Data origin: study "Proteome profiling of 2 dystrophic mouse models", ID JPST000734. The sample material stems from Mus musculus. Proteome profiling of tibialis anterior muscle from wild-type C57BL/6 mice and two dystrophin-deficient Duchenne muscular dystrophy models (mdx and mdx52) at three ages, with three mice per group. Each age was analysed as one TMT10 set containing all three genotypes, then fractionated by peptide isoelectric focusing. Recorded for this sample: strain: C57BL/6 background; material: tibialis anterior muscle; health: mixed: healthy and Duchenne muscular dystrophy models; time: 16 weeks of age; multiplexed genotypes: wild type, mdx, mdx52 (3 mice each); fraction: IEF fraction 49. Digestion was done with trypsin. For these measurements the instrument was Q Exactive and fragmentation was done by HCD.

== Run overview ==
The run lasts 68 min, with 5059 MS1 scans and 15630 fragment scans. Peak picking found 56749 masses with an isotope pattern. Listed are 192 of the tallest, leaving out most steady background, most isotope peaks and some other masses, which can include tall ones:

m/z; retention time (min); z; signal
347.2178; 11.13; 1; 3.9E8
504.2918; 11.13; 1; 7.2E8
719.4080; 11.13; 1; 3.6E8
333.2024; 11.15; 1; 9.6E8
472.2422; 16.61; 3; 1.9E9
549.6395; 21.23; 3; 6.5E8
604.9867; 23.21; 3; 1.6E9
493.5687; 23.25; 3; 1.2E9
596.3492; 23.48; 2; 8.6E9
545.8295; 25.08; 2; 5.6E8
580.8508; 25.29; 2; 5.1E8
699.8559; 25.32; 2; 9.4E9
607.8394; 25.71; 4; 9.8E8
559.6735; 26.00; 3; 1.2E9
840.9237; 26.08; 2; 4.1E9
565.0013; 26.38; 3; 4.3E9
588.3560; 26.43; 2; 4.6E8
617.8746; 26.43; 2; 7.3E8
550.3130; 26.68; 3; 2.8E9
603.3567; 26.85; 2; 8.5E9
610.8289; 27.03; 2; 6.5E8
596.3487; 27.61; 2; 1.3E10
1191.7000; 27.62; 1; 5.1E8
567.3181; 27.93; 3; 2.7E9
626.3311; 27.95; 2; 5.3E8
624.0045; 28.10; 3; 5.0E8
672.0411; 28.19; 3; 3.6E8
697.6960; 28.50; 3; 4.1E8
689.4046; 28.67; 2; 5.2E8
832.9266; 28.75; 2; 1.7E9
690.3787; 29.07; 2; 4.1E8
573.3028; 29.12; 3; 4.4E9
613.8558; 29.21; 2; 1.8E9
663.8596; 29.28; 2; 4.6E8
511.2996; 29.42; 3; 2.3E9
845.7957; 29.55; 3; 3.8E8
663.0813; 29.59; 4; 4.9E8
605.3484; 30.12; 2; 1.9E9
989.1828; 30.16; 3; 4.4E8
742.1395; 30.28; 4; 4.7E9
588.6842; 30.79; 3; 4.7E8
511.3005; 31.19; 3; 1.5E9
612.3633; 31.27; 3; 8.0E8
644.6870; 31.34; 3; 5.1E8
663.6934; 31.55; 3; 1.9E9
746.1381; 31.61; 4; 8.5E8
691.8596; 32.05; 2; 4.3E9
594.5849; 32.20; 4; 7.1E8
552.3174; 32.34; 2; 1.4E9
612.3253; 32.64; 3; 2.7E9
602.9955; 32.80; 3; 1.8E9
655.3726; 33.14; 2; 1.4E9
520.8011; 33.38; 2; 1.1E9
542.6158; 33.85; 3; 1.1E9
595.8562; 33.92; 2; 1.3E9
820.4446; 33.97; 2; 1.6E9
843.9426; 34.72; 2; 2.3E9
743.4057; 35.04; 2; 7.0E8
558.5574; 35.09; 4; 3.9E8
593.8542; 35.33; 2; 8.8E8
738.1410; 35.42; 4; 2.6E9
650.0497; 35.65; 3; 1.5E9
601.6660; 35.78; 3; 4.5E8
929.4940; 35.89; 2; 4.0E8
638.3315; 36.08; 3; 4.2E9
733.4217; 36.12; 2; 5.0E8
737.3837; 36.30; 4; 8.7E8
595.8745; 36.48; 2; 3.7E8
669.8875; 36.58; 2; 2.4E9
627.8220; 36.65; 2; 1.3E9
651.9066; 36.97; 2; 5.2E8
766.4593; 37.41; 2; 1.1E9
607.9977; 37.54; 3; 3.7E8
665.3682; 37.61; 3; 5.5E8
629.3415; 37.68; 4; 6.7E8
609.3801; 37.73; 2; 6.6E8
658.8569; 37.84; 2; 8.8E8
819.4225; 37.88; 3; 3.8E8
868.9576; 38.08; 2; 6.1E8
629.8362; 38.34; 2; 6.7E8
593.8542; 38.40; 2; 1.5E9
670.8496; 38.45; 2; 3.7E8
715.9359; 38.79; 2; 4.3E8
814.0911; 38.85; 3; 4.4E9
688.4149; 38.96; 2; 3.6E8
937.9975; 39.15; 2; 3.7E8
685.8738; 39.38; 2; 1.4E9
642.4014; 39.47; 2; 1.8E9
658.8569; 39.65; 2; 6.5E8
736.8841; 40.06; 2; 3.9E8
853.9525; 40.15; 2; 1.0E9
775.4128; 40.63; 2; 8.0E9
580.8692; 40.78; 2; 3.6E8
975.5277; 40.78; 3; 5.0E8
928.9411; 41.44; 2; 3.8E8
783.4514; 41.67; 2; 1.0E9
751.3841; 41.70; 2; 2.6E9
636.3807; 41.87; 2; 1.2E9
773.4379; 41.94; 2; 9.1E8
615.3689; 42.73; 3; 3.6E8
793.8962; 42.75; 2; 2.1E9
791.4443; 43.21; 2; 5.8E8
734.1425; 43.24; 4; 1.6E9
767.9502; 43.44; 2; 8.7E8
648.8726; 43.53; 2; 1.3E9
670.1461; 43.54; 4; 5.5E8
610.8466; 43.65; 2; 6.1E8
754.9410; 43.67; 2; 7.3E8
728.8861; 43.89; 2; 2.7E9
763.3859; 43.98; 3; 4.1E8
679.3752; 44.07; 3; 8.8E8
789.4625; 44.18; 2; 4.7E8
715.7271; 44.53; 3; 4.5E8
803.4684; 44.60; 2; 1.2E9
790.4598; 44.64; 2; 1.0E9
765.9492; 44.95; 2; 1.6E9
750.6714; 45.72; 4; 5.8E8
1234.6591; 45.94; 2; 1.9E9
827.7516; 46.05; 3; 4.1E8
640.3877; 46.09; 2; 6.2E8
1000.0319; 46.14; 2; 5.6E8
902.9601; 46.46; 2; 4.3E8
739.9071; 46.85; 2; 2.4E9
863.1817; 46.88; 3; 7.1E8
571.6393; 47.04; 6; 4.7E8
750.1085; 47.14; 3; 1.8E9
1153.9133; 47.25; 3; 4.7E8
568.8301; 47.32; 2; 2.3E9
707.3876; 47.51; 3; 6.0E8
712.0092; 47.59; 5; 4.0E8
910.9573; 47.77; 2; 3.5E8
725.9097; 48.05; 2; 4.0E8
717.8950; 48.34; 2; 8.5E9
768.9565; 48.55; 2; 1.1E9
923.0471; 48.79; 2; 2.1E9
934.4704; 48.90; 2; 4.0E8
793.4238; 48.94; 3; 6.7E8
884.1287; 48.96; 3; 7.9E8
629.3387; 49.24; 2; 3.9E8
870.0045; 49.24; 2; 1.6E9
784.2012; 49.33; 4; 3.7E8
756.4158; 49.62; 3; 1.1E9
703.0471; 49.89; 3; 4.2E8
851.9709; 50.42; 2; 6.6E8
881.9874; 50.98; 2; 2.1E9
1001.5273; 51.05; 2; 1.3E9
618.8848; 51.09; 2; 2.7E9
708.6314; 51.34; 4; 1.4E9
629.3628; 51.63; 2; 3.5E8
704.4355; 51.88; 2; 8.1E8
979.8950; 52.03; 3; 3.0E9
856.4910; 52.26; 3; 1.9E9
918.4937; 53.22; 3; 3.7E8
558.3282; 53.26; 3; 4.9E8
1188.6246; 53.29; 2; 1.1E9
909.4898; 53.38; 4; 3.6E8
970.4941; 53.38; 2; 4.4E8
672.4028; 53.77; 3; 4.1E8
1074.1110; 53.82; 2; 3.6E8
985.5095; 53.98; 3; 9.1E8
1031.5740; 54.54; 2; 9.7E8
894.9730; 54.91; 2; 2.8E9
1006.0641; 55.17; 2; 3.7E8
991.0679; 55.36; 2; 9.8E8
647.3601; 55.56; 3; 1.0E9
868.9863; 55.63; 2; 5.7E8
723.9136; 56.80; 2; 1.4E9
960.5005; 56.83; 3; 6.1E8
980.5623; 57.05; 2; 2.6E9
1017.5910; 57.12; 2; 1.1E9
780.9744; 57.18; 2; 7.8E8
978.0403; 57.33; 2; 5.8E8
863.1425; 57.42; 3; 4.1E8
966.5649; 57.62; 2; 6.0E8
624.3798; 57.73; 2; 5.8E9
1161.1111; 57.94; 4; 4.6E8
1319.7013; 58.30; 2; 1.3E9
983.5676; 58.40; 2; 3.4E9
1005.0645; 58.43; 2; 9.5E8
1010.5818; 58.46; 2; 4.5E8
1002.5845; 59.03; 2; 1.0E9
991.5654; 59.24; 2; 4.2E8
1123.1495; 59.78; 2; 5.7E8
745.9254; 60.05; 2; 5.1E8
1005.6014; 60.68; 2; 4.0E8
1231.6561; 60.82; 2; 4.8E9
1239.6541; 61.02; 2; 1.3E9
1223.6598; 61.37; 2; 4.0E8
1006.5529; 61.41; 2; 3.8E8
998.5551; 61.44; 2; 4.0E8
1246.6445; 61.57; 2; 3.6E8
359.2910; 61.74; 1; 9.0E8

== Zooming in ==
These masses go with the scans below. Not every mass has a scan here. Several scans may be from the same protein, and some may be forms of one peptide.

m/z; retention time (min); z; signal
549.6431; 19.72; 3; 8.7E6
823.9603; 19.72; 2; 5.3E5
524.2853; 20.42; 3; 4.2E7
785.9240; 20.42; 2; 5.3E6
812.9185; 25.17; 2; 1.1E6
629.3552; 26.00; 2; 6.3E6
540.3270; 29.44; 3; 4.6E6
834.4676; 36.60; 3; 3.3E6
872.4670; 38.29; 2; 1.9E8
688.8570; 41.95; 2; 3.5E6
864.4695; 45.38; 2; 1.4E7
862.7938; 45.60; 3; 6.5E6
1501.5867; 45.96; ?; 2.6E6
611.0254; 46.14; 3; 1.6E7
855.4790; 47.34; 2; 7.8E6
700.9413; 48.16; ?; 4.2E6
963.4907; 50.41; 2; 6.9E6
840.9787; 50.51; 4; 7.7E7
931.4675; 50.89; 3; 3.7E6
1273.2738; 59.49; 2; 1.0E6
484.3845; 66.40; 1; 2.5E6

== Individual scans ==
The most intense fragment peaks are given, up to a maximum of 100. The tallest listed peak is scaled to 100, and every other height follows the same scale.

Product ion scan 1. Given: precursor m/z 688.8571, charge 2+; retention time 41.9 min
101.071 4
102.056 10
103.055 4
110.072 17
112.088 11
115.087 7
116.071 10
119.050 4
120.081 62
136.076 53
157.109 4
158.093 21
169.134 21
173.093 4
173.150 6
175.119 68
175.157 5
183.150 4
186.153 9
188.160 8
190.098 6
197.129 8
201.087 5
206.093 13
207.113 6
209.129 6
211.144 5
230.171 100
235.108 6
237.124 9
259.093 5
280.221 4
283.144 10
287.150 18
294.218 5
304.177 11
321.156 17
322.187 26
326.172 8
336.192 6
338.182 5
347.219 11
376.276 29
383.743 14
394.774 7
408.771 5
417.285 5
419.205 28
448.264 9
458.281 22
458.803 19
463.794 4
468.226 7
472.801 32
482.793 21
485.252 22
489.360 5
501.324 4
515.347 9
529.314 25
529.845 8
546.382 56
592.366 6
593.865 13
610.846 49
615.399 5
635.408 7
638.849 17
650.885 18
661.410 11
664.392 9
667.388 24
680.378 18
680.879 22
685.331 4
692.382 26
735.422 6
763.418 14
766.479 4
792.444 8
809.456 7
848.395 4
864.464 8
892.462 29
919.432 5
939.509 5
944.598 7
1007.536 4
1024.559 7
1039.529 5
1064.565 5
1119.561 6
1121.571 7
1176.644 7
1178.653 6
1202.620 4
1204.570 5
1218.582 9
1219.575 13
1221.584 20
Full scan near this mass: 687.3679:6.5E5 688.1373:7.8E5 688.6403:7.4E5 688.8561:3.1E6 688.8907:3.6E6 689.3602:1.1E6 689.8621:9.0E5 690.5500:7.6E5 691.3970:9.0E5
Annotation: 175.119 is y1 +R; 338.182 is y2 +Y; 485.252 is y3 +F; 685.331 is y5 +AE; 848.395 is y6 +Y; 919.432 is y7 +A; 458.281 is b1 +[+229.1629]-K[+100.0160]; 529.314 is b2 +A; 692.382 is b3 +Y; 763.418 is b4 +A; 892.462 is b5 +E; 1039.529 is b6 +F; 157.109 is y1-H2O; 158.093 is y1-NH3; 321.156 is y2-NH3; 468.226 is y3-NH3; 501.324 is a2; 664.392 is a3; 735.422 is a4; 864.464 is a5; 102.056 is immonium E; 112.088 is immonium R-NH3; 120.081 is immonium F; 136.076 is immonium Y; 230.171 is cleaved tag
What it could be: {"[+229.1629]-K[+100.0160]AYAEFYR": 0.90}
Protein: Cytochrome c oxidase subunit 6C (Cox6c, Q9CPQ1)

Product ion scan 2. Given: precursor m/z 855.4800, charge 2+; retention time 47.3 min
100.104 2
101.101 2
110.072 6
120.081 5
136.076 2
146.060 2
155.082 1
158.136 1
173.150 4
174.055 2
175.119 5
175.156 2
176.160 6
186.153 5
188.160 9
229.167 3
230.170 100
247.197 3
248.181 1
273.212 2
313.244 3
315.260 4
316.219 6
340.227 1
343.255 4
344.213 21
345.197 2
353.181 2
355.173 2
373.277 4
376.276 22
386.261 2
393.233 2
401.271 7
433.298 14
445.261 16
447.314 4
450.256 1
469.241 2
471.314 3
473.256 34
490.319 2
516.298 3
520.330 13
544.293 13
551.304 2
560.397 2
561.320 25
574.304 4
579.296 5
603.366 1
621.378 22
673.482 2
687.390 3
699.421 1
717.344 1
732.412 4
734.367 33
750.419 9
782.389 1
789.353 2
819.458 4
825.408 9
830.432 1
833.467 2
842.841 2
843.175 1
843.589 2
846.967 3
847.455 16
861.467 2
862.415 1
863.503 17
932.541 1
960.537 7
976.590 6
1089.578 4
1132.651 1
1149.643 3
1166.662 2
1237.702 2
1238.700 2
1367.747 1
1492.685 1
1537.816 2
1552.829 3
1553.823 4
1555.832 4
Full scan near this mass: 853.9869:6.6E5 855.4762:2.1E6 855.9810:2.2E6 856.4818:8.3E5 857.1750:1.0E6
Annotation: 376.276 is y1 +K[+229.1629]; 433.298 is y2 +G; 520.330 is y3 +S; 621.378 is y4 +T; 750.419 is y5 +E; 863.503 is y6 +L; 976.590 is y7 +I; 1166.662 is y8 +W[+3.9949]; 1237.702 is y9 +A; 344.213 is b1 +[+229.1629]-N; 473.256 is b2 +E; 544.293 is b3 +A; 734.367 is b4 +W[+3.9949]; 847.455 is b5 +I; 960.537 is b6 +L; 1089.578 is b7 +E; 603.366 is y4-H2O; 732.412 is y5-H2O; 1149.643 is y8-NH3; 717.344 is b4-NH3; 830.432 is b5-NH3; 316.219 is a1; 445.261 is a2; 516.298 is a3; 819.458 is a5; 932.541 is a6; 846.967 is precursor-NH3++; 230.170 is cleaved tag; 1238.700 is y9 iso1
What it could be: {"[+229.1629]-NEAW[+3.9949]ILETSGK[+229.1629]": 0.90}
Protein: Secernin-3 (Scrn3, Q3TMH2)

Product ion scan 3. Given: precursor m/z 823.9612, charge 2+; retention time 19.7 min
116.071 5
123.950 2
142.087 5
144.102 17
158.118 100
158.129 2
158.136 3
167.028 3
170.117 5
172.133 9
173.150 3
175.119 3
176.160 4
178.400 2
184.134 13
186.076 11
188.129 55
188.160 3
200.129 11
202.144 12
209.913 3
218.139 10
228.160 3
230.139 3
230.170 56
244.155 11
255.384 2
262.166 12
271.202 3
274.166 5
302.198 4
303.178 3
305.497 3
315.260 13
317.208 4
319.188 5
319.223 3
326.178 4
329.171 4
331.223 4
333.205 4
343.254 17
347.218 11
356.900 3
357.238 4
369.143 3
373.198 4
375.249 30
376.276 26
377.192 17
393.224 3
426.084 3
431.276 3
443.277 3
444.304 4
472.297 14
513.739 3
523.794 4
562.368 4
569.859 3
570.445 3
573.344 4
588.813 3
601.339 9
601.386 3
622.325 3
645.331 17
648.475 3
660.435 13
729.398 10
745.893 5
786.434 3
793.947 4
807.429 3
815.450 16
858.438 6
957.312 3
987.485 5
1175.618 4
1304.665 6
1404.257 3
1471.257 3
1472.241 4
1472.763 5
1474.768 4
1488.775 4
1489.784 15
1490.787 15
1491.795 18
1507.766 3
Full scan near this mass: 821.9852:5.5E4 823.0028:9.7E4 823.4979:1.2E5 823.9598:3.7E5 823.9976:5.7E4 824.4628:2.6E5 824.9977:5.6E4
Annotation: 376.276 is y1 +K[+229.1629]; 660.435 is y3 +QR; 523.794 is y6++ +QEE; 1175.618 is y7 +E; 1304.665 is y8 +E; 343.254 is b1 +[+229.1629]-I; 472.297 is b2 +E; 601.339 is b3 +E; 729.398 is b4 +Q; 858.438 is b5 +E; 987.485 is b6 +E; 315.260 is a1; 444.304 is a2; 573.344 is a3; 815.450 is precursor-NH3++; 230.170 is cleaved tag
What it could be: {"[+229.1629]-IEEQEEQRK[+229.1629]": 0.99}
Protein: Eukaryotic translation initiation factor 4 gamma 3 (Eif4g3, Q80XI3)

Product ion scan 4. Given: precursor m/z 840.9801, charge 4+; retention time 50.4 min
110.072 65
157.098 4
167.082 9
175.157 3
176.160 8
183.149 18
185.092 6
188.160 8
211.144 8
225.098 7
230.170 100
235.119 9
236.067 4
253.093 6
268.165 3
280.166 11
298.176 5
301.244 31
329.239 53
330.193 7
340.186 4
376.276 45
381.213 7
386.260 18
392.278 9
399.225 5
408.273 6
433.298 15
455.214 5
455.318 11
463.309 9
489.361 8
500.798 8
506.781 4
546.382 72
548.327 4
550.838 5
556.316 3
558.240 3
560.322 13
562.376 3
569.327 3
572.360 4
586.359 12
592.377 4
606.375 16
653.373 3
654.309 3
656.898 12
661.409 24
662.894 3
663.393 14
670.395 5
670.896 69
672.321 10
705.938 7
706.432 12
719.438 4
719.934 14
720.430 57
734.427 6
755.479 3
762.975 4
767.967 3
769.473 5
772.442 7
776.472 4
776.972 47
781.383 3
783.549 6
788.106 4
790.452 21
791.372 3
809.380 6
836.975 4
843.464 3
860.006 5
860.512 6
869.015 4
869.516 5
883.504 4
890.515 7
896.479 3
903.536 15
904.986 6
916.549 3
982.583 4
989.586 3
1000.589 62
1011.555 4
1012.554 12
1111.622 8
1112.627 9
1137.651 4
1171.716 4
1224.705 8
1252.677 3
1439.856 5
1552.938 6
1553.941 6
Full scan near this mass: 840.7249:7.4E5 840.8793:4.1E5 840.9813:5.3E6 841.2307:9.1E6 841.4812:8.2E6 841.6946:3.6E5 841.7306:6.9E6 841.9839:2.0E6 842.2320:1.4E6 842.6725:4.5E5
Annotation: 376.276 is y1 +K[+229.1629]; 489.361 is y2 +L; 546.382 is y3 +G; 661.409 is y4 +D; 790.452 is y5 +E; 903.536 is y6 +L; 1000.589 is y7 +P; 500.798 is y7++; 1137.651 is y8 +H; 569.327 is y8++; 1252.677 is y9 +D; 904.986 is y15++; 1011.555 is y24+++; 329.239 is b1 +[+229.1629]-V; 783.549 is b3 +PK[+229.1629]; 392.278 is b3++; 606.375 is b7++; 670.896 is b8++ +E; 1439.856 is b9 +V; 720.430 is b9++; 1552.938 is b10 +L; 776.972 is b10++; 869.015 is b12++ +PS; 1112.627 is b17++; 772.442 is y5-H2O; 982.583 is y7-H2O; 560.322 is y8-H2O++; 896.479 is y15-NH3++; 767.967 is b10-H2O++; 860.006 is b12-H2O++; 916.549 is b13-H2O++; 301.244 is a1; 157.098 is internal-PS-CO; 167.082 is internal-PS-H2O; 183.149 is internal-LP-CO; 185.092 is internal-PS; 211.144 is internal-LP; 225.098 is internal-DH-CO; 235.119 is internal-HP; 253.093 is internal-DH; 280.166 is internal-LPS-H2O; 298.176 is internal-LPS; 340.186 is internal-PLE; 399.225 is internal-PSLT; 455.214 is internal-PLED; 455.318 is internal-PK[+229.1629]; 558.240 is internal-PTTEE; 883.504 is internal-PK[+229.1629]PTTE; 110.072 is immonium H; 230.170 is cleaved tag; 860.512 is b12-H2O++ iso1; 869.516 is b12++ iso1; 1553.941 is b10 iso1
What it could be: {"[+229.1629]-VPK[+229.1629]PTTEEVLPSLTSADHPLEDGLK[+229.1629]": 0.99}
Protein: Microtubule-associated protein (Map4, A0A0G2JFH2)

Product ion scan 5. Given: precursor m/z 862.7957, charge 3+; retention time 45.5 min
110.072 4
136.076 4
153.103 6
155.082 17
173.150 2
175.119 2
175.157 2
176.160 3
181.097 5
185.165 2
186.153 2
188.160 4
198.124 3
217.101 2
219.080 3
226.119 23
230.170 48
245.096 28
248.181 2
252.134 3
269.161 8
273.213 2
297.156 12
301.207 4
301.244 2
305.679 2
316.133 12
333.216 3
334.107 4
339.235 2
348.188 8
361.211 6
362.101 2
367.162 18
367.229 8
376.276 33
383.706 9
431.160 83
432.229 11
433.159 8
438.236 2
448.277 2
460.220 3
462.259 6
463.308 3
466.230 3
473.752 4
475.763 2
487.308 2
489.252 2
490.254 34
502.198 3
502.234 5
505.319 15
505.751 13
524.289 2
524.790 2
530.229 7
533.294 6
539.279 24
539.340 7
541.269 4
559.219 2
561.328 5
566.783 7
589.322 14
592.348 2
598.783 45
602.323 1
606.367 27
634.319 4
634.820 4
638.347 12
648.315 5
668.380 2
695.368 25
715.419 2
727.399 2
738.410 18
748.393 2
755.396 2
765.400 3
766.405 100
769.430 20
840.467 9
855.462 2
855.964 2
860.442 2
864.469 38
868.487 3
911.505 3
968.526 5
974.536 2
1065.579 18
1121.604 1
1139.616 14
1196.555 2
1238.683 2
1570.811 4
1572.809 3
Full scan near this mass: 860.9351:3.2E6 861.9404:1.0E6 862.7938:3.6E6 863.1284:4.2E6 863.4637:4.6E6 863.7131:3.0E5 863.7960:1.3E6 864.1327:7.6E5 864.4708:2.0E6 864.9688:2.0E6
Annotation: 376.276 is y1 +K[+229.1629]; 505.319 is y2 +E; 606.367 is y3 +T; 769.430 is y4 +Y; 840.467 is y5 +A; 911.505 is y6 +A; 968.526 is y7 +G; 1065.579 is y8 +P; 533.294 is y8++; 367.229 is b1 +[+229.1629]-H; 539.279 is b3 +GD; 638.347 is b4 +V; 695.368 is b5 +G; 348.188 is b5++; 766.405 is b6 +A; 383.706 is b6++; 432.229 is b7++ +P; 505.751 is b8++ +M[+15.9949]; 541.269 is b9++ +A; 1196.555 is b10 +D; 598.783 is b10++; 648.315 is b11++ +V; 487.308 is y2-H2O; 475.763 is y7-H2O++; 524.289 is y8-H2O++; 748.393 is b6-H2O; 339.235 is a1; 738.410 is a6; 155.082 is internal-PG; 217.101 is internal-PM[+15.9949]-CO; 219.080 is internal-M[+15.9949]A; 226.119 is internal-GAP; 245.096 is internal-PM[+15.9949]; 297.156 is internal-PGAA; 316.133 is internal-APM[+15.9949]; 334.107 is internal-M[+15.9949]AD; 431.160 is internal-PM[+15.9949]AD; 460.220 is internal-PGAAY; 530.229 is internal-PM[+15.9949]ADV; 110.072 is immonium H; 136.076 is immonium Y; 230.170 is cleaved tag; 524.790 is y8-H2O++ iso1
What it could be: {"[+229.1629]-HGDVGAPM[+15.9949]ADVILPGAAYTEK[+229.1629]": 0.98}
Protein: NADH-ubiquinone oxidoreductase 75 kDa subunit, mitochondrial (Ndufs1, Q91VD9)

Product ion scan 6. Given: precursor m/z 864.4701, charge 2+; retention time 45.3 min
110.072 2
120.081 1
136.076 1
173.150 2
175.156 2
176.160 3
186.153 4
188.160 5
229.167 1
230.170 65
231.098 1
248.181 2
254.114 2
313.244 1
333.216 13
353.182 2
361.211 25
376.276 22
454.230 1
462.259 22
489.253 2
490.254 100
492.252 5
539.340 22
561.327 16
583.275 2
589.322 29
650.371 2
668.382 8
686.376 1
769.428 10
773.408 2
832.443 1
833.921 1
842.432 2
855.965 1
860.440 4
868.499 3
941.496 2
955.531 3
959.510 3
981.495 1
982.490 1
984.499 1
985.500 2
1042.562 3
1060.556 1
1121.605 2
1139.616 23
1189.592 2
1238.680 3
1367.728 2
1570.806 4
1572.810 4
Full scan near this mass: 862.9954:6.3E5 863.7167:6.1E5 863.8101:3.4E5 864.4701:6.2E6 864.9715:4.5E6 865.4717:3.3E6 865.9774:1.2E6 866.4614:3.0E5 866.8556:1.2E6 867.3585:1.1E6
Annotation: 376.276 is y1 +K[+229.1629]; 539.340 is y2 +Y; 668.382 is y3 +E; 769.428 is y4 +T; 868.499 is y5 +V; 955.531 is y6 +S; 1042.562 is y7 +S; 1139.616 is y8 +P; 1238.680 is y9 +V; 1367.728 is y10 +E; 361.211 is b1 +[+229.1629]-M; 490.254 is b2 +E; 589.322 is b3 +V; 686.376 is b4 +P; 773.408 is b5 +S; 860.440 is b6 +S; 959.510 is b7 +V; 1060.556 is b8 +T; 1189.592 is b9 +E; 650.371 is y3-H2O; 1121.605 is y8-H2O; 842.432 is b6-H2O; 941.496 is b7-H2O; 333.216 is a1; 462.259 is a2; 561.327 is a3; 832.443 is a6; 231.098 is internal-TE; 136.076 is immonium Y; 230.170 is cleaved tag
What it could be: {"[+229.1629]-MEVPSSVTEYK[+229.1629]": 0.99}
Protein: Mannose-6-phosphate isomerase (Mpi, Q924M7)

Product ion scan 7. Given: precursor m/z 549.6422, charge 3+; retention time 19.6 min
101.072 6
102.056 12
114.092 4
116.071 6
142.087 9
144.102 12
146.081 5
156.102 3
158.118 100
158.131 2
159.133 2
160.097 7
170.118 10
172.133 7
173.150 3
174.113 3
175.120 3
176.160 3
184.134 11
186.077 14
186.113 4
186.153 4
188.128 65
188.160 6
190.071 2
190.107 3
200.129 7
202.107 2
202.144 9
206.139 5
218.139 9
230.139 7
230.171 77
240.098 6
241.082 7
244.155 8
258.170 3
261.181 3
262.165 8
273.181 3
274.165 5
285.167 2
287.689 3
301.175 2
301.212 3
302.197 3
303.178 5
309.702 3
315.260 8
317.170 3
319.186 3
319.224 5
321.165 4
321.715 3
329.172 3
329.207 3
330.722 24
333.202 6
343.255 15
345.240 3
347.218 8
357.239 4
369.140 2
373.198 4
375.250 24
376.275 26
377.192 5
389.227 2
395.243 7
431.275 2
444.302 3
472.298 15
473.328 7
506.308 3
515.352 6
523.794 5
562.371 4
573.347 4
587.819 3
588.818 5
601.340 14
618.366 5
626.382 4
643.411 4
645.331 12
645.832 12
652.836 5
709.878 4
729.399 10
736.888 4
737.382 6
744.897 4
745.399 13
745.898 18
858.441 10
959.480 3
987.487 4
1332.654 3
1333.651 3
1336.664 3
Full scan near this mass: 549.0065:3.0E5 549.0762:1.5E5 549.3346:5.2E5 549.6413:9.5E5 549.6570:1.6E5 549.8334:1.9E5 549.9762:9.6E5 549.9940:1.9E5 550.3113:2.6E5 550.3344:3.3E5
The same neutral mass as scan 3, at another charge and at about the same time. The peaks in common include scan 3's b1, b2, b3, b4, b5, b6, y1 and y6++.
Annotation: 376.275 is y1 +K[+229.1629]; 330.722 is y3++ +QR; 395.243 is y4++ +E; 523.794 is y6++ +QE; 652.836 is y8++ +EE; 343.255 is b1 +[+229.1629]-I; 472.298 is b2 +E; 601.340 is b3 +E; 729.399 is b4 +Q; 858.441 is b5 +E; 987.487 is b6 +E; 515.352 is y2-NH3; 643.411 is y3-NH3; 315.260 is a1; 444.302 is a2; 573.347 is a3; 101.072 is immonium Q; 102.056 is immonium E; 230.171 is cleaved tag
What it could be: {"[+229.1629]-IEEQEEQRK[+229.1629]": 0.99}
Protein: Eukaryotic translation initiation factor 4 gamma 3 (Eif4g3, Q80XI3)

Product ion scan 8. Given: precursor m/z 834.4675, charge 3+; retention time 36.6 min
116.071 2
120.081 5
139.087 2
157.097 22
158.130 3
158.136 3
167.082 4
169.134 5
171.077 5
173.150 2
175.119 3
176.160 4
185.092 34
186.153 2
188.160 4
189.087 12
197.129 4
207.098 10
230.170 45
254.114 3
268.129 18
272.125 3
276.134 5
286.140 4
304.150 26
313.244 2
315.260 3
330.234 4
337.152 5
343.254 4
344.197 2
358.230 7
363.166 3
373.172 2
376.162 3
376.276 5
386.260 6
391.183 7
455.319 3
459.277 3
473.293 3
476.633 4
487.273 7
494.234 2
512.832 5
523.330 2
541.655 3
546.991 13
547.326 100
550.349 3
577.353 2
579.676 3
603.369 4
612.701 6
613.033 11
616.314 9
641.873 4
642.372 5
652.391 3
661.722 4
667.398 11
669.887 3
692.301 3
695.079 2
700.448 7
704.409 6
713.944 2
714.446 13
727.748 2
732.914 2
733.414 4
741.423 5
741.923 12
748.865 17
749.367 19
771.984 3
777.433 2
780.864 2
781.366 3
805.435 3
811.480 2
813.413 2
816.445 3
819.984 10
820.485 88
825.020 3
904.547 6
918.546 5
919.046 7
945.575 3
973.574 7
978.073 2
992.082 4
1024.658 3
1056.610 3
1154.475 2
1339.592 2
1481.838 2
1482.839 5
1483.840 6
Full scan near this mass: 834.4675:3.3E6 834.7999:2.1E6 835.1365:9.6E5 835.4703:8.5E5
Annotation: 207.098 is y2 +ST; 304.150 is y3 +P; 391.183 is y4 +S; 358.230 is b1 +[+229.1629]-Q; 487.273 is b2 +E; 616.314 is b3 +E; 973.574 is b4 +K[+229.1629]; 714.446 is b6++ +PK[+229.1629]; 820.485 is b8++ +PD; 918.546 is b10++ +PV; 992.082 is b11++ +F; 189.087 is y2-H2O; 286.140 is y3-H2O; 373.172 is y4-H2O; 811.480 is b8-H2O++; 330.234 is a1; 459.277 is a2; 945.575 is a4; 254.114 is internal-SPS-H2O; 272.125 is internal-SPS; 344.197 is internal-PVF; 363.166 is internal-FQS; 667.398 is internal-PK[+229.1629]PD; 120.081 is immonium F; 230.170 is cleaved tag; 919.046 is b10++ iso1
What it could be: {"[+229.1629]-QEEK[+229.1629]PK[+229.1629]PDPVFQSPST": 0.99}
Protein: Eukaryotic translation initiation factor 4 gamma 3 (Eif4g3, Q80XI3)

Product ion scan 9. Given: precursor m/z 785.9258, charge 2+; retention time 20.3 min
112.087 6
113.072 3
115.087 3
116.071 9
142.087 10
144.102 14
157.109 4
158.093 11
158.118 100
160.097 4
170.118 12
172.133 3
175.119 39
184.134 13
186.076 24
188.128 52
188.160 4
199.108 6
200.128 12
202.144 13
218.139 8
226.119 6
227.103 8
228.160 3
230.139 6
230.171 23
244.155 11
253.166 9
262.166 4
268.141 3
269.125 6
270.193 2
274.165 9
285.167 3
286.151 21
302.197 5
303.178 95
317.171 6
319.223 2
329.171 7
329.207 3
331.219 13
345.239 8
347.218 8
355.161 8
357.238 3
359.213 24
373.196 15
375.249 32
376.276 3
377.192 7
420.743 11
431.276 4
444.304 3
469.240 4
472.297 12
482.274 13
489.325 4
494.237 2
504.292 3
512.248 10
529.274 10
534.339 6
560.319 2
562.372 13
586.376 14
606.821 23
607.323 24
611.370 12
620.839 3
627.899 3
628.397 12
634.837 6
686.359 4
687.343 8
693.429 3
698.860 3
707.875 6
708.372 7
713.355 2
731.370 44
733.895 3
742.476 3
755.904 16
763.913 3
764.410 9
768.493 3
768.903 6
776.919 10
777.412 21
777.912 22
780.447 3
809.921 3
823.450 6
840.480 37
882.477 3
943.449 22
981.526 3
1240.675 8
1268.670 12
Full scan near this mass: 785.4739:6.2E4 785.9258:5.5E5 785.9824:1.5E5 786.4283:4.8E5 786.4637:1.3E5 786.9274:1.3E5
Annotation: 175.119 is y1 +R; 303.178 is y2 +Q; 529.274 is y4 +PE; 731.370 is y6 +TT; 943.449 is y8 +PD; 606.821 is y10++ +LR; 359.213 is b1 +[+229.1629]-E; 472.297 is b2 +L; 628.397 is b3 +R; 840.480 is b5 +PD; 420.743 is b5++; 1268.670 is b9; 634.837 is b9++; 157.109 is y1-H2O; 158.093 is y1-NH3; 285.167 is y2-H2O; 286.151 is y2-NH3; 512.248 is y4-NH3; 713.355 is y6-H2O; 611.370 is b3-NH3; 823.450 is b5-NH3; 331.219 is a1; 444.304 is a2; 1240.675 is a9; 776.919 is precursor-H2O++; 777.412 is precursor-NH3++; 355.161 is internal-PEQ; 482.274 is internal-LRPD; 112.087 is immonium R-NH3; 230.171 is cleaved tag; 607.323 is y10++ iso1; 777.912 is precursor-NH3++ iso1
What it could be: {"[+229.1629]-ELRPDTTPEQR": 0.99}
Protein: Microtubule-associated protein (Map4, A0A0G2JFH2)

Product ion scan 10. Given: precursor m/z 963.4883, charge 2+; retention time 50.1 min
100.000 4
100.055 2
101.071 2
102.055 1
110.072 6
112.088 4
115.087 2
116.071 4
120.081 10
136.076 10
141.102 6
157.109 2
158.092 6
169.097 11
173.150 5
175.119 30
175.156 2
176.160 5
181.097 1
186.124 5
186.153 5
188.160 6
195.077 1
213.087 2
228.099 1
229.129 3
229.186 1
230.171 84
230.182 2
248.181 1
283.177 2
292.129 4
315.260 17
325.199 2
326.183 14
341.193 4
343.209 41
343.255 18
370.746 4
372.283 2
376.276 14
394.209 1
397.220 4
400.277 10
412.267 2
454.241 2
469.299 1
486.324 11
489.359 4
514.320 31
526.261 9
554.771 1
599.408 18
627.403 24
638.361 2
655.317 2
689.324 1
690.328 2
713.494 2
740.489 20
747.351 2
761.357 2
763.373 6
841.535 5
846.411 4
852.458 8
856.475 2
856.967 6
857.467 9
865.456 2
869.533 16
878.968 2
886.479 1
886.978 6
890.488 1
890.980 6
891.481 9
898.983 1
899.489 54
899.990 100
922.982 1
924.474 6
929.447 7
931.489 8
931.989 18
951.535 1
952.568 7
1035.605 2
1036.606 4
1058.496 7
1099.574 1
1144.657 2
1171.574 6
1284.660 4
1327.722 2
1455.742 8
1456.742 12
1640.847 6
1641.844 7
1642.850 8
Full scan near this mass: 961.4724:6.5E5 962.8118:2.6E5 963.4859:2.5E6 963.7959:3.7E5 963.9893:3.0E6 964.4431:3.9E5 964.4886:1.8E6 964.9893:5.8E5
Annotation: 175.119 is y1 +R; 343.209 is y3 +PA; 763.373 is y6 +YQE; 343.255 is b1 +[+229.1629]-L; 400.277 is b2 +G; 514.320 is b3 +N; 627.403 is b4 +L; 740.489 is b5 +L; 869.533 is b6 +E; 157.109 is y1-H2O; 158.092 is y1-NH3; 229.129 is y2-NH3; 325.199 is y3-H2O; 326.183 is y3-NH3; 454.241 is y4-H2O; 846.411 is y7-CH4SO; 952.568 is b7-CH4SO; 315.260 is a1; 372.283 is a2; 486.324 is a3; 599.408 is a4; 841.535 is a6; 931.489 is precursor-CH4SO++; 101.071 is immonium Q; 102.055 is immonium E; 112.088 is immonium R-NH3; 136.076 is immonium Y; 230.171 is cleaved tag
What it could be: {"[+229.1629]-LGNLLEM[+15.9949]M[+15.9949]YQEPAR": 0.99}
Protein: Deoxyguanosine kinase, mitochondrial (Dguok, Q9QX60)

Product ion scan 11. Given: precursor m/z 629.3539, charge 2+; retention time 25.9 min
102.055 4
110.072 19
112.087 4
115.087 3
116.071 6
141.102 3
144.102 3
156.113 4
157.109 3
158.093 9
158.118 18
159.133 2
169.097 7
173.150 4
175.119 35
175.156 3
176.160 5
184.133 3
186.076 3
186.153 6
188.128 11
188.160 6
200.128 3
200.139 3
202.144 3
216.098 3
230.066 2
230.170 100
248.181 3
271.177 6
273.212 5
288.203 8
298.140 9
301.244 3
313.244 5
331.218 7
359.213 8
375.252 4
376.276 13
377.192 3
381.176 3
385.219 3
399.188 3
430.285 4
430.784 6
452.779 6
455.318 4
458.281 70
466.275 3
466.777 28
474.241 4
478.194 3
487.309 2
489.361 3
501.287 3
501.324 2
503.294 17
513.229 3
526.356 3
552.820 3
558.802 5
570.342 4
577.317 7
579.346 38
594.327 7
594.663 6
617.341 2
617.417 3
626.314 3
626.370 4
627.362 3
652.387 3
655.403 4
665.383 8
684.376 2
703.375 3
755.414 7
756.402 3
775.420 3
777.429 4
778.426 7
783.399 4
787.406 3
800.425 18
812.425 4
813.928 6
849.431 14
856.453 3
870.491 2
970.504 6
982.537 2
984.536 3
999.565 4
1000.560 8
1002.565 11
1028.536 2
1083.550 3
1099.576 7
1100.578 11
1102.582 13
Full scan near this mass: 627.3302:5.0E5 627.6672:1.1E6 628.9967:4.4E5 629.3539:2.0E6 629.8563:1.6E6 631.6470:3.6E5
Annotation: 175.119 is y1 +R; 288.203 is y2 +L; 503.294 is y4 +TN; 703.375 is y6 +AE; 800.425 is y7 +P; 458.281 is b1 +[+229.1629]-K[+100.0160]; 626.370 is b3 +PA; 755.414 is b4 +E; 970.504 is b6 +TN; 157.109 is y1-H2O; 158.093 is y1-NH3; 271.177 is y2-NH3; 385.219 is y3-NH3; 783.399 is y7-NH3; 430.285 is a1; 298.140 is internal-PAE; 399.188 is internal-PAET; 513.229 is internal-PAETN; 626.314 is internal-PAETNL; 102.055 is immonium E; 112.087 is immonium R-NH3; 230.170 is cleaved tag
What it could be: {"[+229.1629]-K[+100.0160]PAETNLR": 0.90}
Protein: Glutamine synthetase (Glul, P15105)

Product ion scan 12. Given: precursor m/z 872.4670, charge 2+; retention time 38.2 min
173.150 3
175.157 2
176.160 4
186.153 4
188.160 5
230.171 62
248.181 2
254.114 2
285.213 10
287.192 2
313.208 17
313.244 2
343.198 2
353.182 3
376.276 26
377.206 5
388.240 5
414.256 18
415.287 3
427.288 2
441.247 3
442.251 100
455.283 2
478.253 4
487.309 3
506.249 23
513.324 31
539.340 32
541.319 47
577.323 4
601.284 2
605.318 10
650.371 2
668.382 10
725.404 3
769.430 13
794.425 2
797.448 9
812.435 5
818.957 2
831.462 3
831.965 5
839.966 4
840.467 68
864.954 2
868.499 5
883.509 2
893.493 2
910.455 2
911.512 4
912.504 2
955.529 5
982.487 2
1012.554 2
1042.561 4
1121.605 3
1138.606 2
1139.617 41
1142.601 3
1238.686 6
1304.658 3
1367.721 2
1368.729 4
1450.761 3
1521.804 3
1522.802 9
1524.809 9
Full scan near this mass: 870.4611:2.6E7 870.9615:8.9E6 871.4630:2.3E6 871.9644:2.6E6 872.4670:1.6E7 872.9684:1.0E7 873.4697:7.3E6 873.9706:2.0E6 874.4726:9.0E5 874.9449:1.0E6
Against scan 6, the neutral mass is about 15.99 Da heavier. Recurring here: scan 6's y3, y4, y5, y6, y7, y8, y9 and y10. Moved by the same mass: that scan's b1 to 377.206, b2 to 506.249, b3 to 605.318.
Annotation: 376.276 is y1 +K[+229.1629]; 539.340 is y2 +Y; 668.382 is y3 +E; 769.430 is y4 +T; 868.499 is y5 +V; 955.529 is y6 +S; 1042.561 is y7 +S; 1139.617 is y8 +P; 1238.686 is y9 +V; 1367.721 is y10 +E; 377.206 is b1 +[+229.1629]-M[+15.9949]; 506.249 is b2 +E; 605.318 is b3 +V; 650.371 is y3-H2O; 1121.605 is y8-H2O; 442.251 is b2-CH4SO; 541.319 is b3-CH4SO; 725.404 is b5-CH4SO; 812.435 is b6-CH4SO; 1012.554 is b8-CH4SO; 1304.658 is b10-CH4SO; 478.253 is a2; 577.323 is a3; 840.467 is precursor-CH4SO++; 601.284 is internal-PSSVTE; 230.171 is cleaved tag; 1368.729 is y10 iso1
What it could be: {"[+229.1629]-M[+15.9949]EVPSSVTEYK[+229.1629]": 0.99}
Protein: Mannose-6-phosphate isomerase (Mpi, Q924M7)

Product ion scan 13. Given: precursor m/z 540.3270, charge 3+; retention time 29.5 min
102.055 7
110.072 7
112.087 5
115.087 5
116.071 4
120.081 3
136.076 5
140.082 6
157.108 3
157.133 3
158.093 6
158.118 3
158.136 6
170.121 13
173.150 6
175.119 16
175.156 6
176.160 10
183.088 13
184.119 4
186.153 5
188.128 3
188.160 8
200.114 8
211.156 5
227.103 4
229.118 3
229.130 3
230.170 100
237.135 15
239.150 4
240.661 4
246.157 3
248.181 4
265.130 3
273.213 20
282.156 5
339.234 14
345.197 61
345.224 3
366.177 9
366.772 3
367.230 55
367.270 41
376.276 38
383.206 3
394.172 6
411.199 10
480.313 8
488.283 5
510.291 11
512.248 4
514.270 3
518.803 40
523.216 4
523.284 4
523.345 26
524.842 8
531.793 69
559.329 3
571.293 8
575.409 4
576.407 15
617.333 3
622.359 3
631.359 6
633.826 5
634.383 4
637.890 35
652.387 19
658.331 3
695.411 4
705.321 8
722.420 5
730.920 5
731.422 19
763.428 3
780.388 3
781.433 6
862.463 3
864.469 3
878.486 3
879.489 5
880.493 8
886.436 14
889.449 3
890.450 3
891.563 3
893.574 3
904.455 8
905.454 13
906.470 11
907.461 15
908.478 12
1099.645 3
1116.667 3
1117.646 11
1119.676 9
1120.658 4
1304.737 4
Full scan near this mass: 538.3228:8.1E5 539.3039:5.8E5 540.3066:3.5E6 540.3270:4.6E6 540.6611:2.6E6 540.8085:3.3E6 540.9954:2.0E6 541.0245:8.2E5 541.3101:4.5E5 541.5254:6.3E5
Annotation: 376.276 is y1 +K[+229.1629]; 367.270 is y2++ +K[+229.1629]; 524.842 is y5++ +SLD; 637.890 is y7++ +PE; 345.197 is b1 +[+229.1629]-D; 571.293 is b3 +PE; 658.331 is b4 +S; 886.436 is b6 +LD; 102.055 is immonium E; 230.170 is cleaved tag
What it could be: {"[+229.1629]-DPESLDK[+229.1629]K[+229.1629]": 0.95}
Protein: Microtubule-associated protein (Map4, A0A0G2JFH2)

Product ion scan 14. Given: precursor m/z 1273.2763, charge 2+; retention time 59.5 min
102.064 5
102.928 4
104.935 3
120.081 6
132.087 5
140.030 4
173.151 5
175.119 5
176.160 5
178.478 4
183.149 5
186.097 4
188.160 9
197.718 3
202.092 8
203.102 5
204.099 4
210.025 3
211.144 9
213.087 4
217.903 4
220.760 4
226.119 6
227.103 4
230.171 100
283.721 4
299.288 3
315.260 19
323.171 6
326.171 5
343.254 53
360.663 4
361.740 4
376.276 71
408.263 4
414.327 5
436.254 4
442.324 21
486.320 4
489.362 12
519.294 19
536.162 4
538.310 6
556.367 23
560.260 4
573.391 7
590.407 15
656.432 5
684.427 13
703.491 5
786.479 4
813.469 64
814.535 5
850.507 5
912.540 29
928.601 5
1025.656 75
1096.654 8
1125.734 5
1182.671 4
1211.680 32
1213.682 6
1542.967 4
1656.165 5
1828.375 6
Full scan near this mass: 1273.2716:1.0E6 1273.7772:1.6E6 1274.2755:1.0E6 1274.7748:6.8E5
Annotation: 376.276 is y1 +K[+229.1629]; 489.362 is y2 +I; 590.407 is y3 +T; 703.491 is y4 +L; 928.601 is y6 +PQ; 1025.656 is y7 +P; 343.254 is b1 +[+229.1629]-L; 442.324 is b2 +V; 556.367 is b3 +N; 684.427 is b4 +Q; 813.469 is b5 +E; 912.540 is b6 +V; 1096.654 is b8 +LA; 1211.680 is b9 +D; 814.535 is y5-NH3; 315.260 is a1; 414.327 is a2; 656.432 is a4; 183.149 is internal-PL-CO; 211.144 is internal-PL; 213.087 is internal-DP; 226.119 is internal-PQ; 323.171 is internal-PPQ; 326.171 is internal-DPL; 436.254 is internal-PPQL; 230.171 is cleaved tag
What it could be: {"[+229.1629]-LVNQEVLADPLVPPQLTIK[+229.1629]": 0.99}
Protein: NADH-ubiquinone oxidoreductase 75 kDa subunit, mitochondrial (Ndufs1, Q91VD9)

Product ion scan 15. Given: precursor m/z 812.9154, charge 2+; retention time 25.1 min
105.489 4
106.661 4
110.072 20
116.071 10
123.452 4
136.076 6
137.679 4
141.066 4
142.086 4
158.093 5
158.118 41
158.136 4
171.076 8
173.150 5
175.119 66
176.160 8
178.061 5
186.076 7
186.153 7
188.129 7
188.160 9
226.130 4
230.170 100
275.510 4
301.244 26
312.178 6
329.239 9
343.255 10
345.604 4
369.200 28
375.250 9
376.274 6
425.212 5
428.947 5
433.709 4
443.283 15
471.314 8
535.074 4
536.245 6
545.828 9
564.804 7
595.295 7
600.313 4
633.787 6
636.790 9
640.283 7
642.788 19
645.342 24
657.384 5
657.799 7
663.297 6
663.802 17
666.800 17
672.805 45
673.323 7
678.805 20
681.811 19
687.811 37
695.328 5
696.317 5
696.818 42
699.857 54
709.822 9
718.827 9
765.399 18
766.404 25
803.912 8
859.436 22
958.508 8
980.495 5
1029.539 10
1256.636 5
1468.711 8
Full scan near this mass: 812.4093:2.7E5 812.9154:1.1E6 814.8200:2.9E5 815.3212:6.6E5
Annotation: 175.119 is y1 +R; 312.178 is y2 +H; 369.200 is y3 +G; 595.295 is y5 +PE; 765.399 is y7 +VA; 329.239 is b1 +[+229.1629]-V; 443.283 is b2 +N; 645.342 is b4 +SD; 859.436 is b6 +VD; 958.508 is b7 +V; 1029.539 is b8 +A; 158.093 is y1-NH3; 301.244 is a1; 803.912 is precursor-NH3++; 110.072 is immonium H; 230.170 is cleaved tag; 766.404 is y7 iso1
What it could be: {"[+229.1629]-VNSDVDVAPEGHR picked at isotope +1": 0.90}
Protein: Multimerin-2 (Mmrn2, A6H6E2)

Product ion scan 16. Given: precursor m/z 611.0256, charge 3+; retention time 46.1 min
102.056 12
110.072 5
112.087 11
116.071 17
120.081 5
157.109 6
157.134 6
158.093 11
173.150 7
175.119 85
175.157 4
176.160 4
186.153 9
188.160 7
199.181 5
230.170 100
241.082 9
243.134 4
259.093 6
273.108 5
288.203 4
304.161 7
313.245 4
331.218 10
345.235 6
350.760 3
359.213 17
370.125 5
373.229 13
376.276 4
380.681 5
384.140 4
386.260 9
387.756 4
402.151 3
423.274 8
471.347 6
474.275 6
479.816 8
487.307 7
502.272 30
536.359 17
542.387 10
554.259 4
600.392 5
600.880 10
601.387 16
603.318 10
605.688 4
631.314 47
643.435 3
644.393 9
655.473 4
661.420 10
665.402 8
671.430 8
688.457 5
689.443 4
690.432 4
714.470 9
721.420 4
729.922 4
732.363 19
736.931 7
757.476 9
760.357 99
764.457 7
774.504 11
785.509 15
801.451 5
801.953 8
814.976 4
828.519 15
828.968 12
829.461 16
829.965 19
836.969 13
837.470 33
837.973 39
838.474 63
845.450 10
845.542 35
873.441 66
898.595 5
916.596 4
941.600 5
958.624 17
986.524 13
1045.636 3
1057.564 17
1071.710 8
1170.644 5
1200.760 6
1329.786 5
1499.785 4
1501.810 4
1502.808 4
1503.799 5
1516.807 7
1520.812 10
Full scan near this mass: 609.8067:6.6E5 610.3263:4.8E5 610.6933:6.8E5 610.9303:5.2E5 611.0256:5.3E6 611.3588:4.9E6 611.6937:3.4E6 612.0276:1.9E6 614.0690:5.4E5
Annotation: -
What it could be: no reliable match

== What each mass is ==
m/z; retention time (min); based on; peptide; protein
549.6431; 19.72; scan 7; [+229.1629]-IEEQEEQRK[+229.1629]; Eif4g3
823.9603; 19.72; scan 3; [+229.1629]-IEEQEEQRK[+229.1629]; Eif4g3
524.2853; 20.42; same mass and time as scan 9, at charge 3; [+229.1629]-ELRPDTTPEQR; Map4
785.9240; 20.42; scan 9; [+229.1629]-ELRPDTTPEQR; Map4
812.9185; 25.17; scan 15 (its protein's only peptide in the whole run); [+229.1629]-VNSDVDVAPEGHR picked at isotope +1; Mmrn2 (rests on one peptide)
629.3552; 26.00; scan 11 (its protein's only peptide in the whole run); [+229.1629]-K[+100.0160]PAETNLR; Glul (rests on one peptide)
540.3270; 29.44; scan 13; [+229.1629]-DPESLDK[+229.1629]K[+229.1629]; Map4
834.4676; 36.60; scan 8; [+229.1629]-QEEK[+229.1629]PK[+229.1629]PDPVFQSPST; Eif4g3
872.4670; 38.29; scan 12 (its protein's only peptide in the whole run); [+229.1629]-M[+15.9949]EVPSSVTEYK[+229.1629]; Mpi (rests on one peptide)
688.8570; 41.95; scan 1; [+229.1629]-K[+100.0160]AYAEFYR; Cox6c
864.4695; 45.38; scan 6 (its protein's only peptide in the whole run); [+229.1629]-MEVPSSVTEYK[+229.1629]; Mpi (rests on one peptide)
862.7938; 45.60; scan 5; [+229.1629]-HGDVGAPM[+15.9949]ADVILPGAAYTEK[+229.1629]; Ndufs1
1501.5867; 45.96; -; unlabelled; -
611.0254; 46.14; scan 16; unlabelled; -
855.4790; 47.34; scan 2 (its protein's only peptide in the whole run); [+229.1629]-NEAW[+3.9949]ILETSGK[+229.1629]; Scrn3 (rests on one peptide)
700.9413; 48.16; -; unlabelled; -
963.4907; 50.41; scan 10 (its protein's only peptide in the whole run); [+229.1629]-LGNLLEM[+15.9949]M[+15.9949]YQEPAR; Dguok (rests on one peptide)
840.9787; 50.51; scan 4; [+229.1629]-VPK[+229.1629]PTTEEVLPSLTSADHPLEDGLK[+229.1629]; Map4
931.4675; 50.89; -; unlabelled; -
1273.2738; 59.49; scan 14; [+229.1629]-LVNQEVLADPLVPPQLTIK[+229.1629]; Ndufs1
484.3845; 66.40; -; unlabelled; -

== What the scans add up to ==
- Scans 3, 7 and 8: 2 peptides of Eukaryotic translation initiation factor 4 gamma 3 (Eif4g3, Q80XI3). These scans cover residues 218-233 and 1000-1008 of its 1579 residues.
- Scans 4, 9 and 13: 3 peptides of Microtubule-associated protein (Map4, A0A0G2JFH2). These scans cover residues 301-325, 347-357 and 963-970 of its 1441 residues.
- Scans 5 and 14: 2 peptides of NADH-ubiquinone oxidoreductase 75 kDa subunit, mitochondrial (Ndufs1, Q91VD9). These scans cover residues 572-592 and 674-692 of its 727 residues.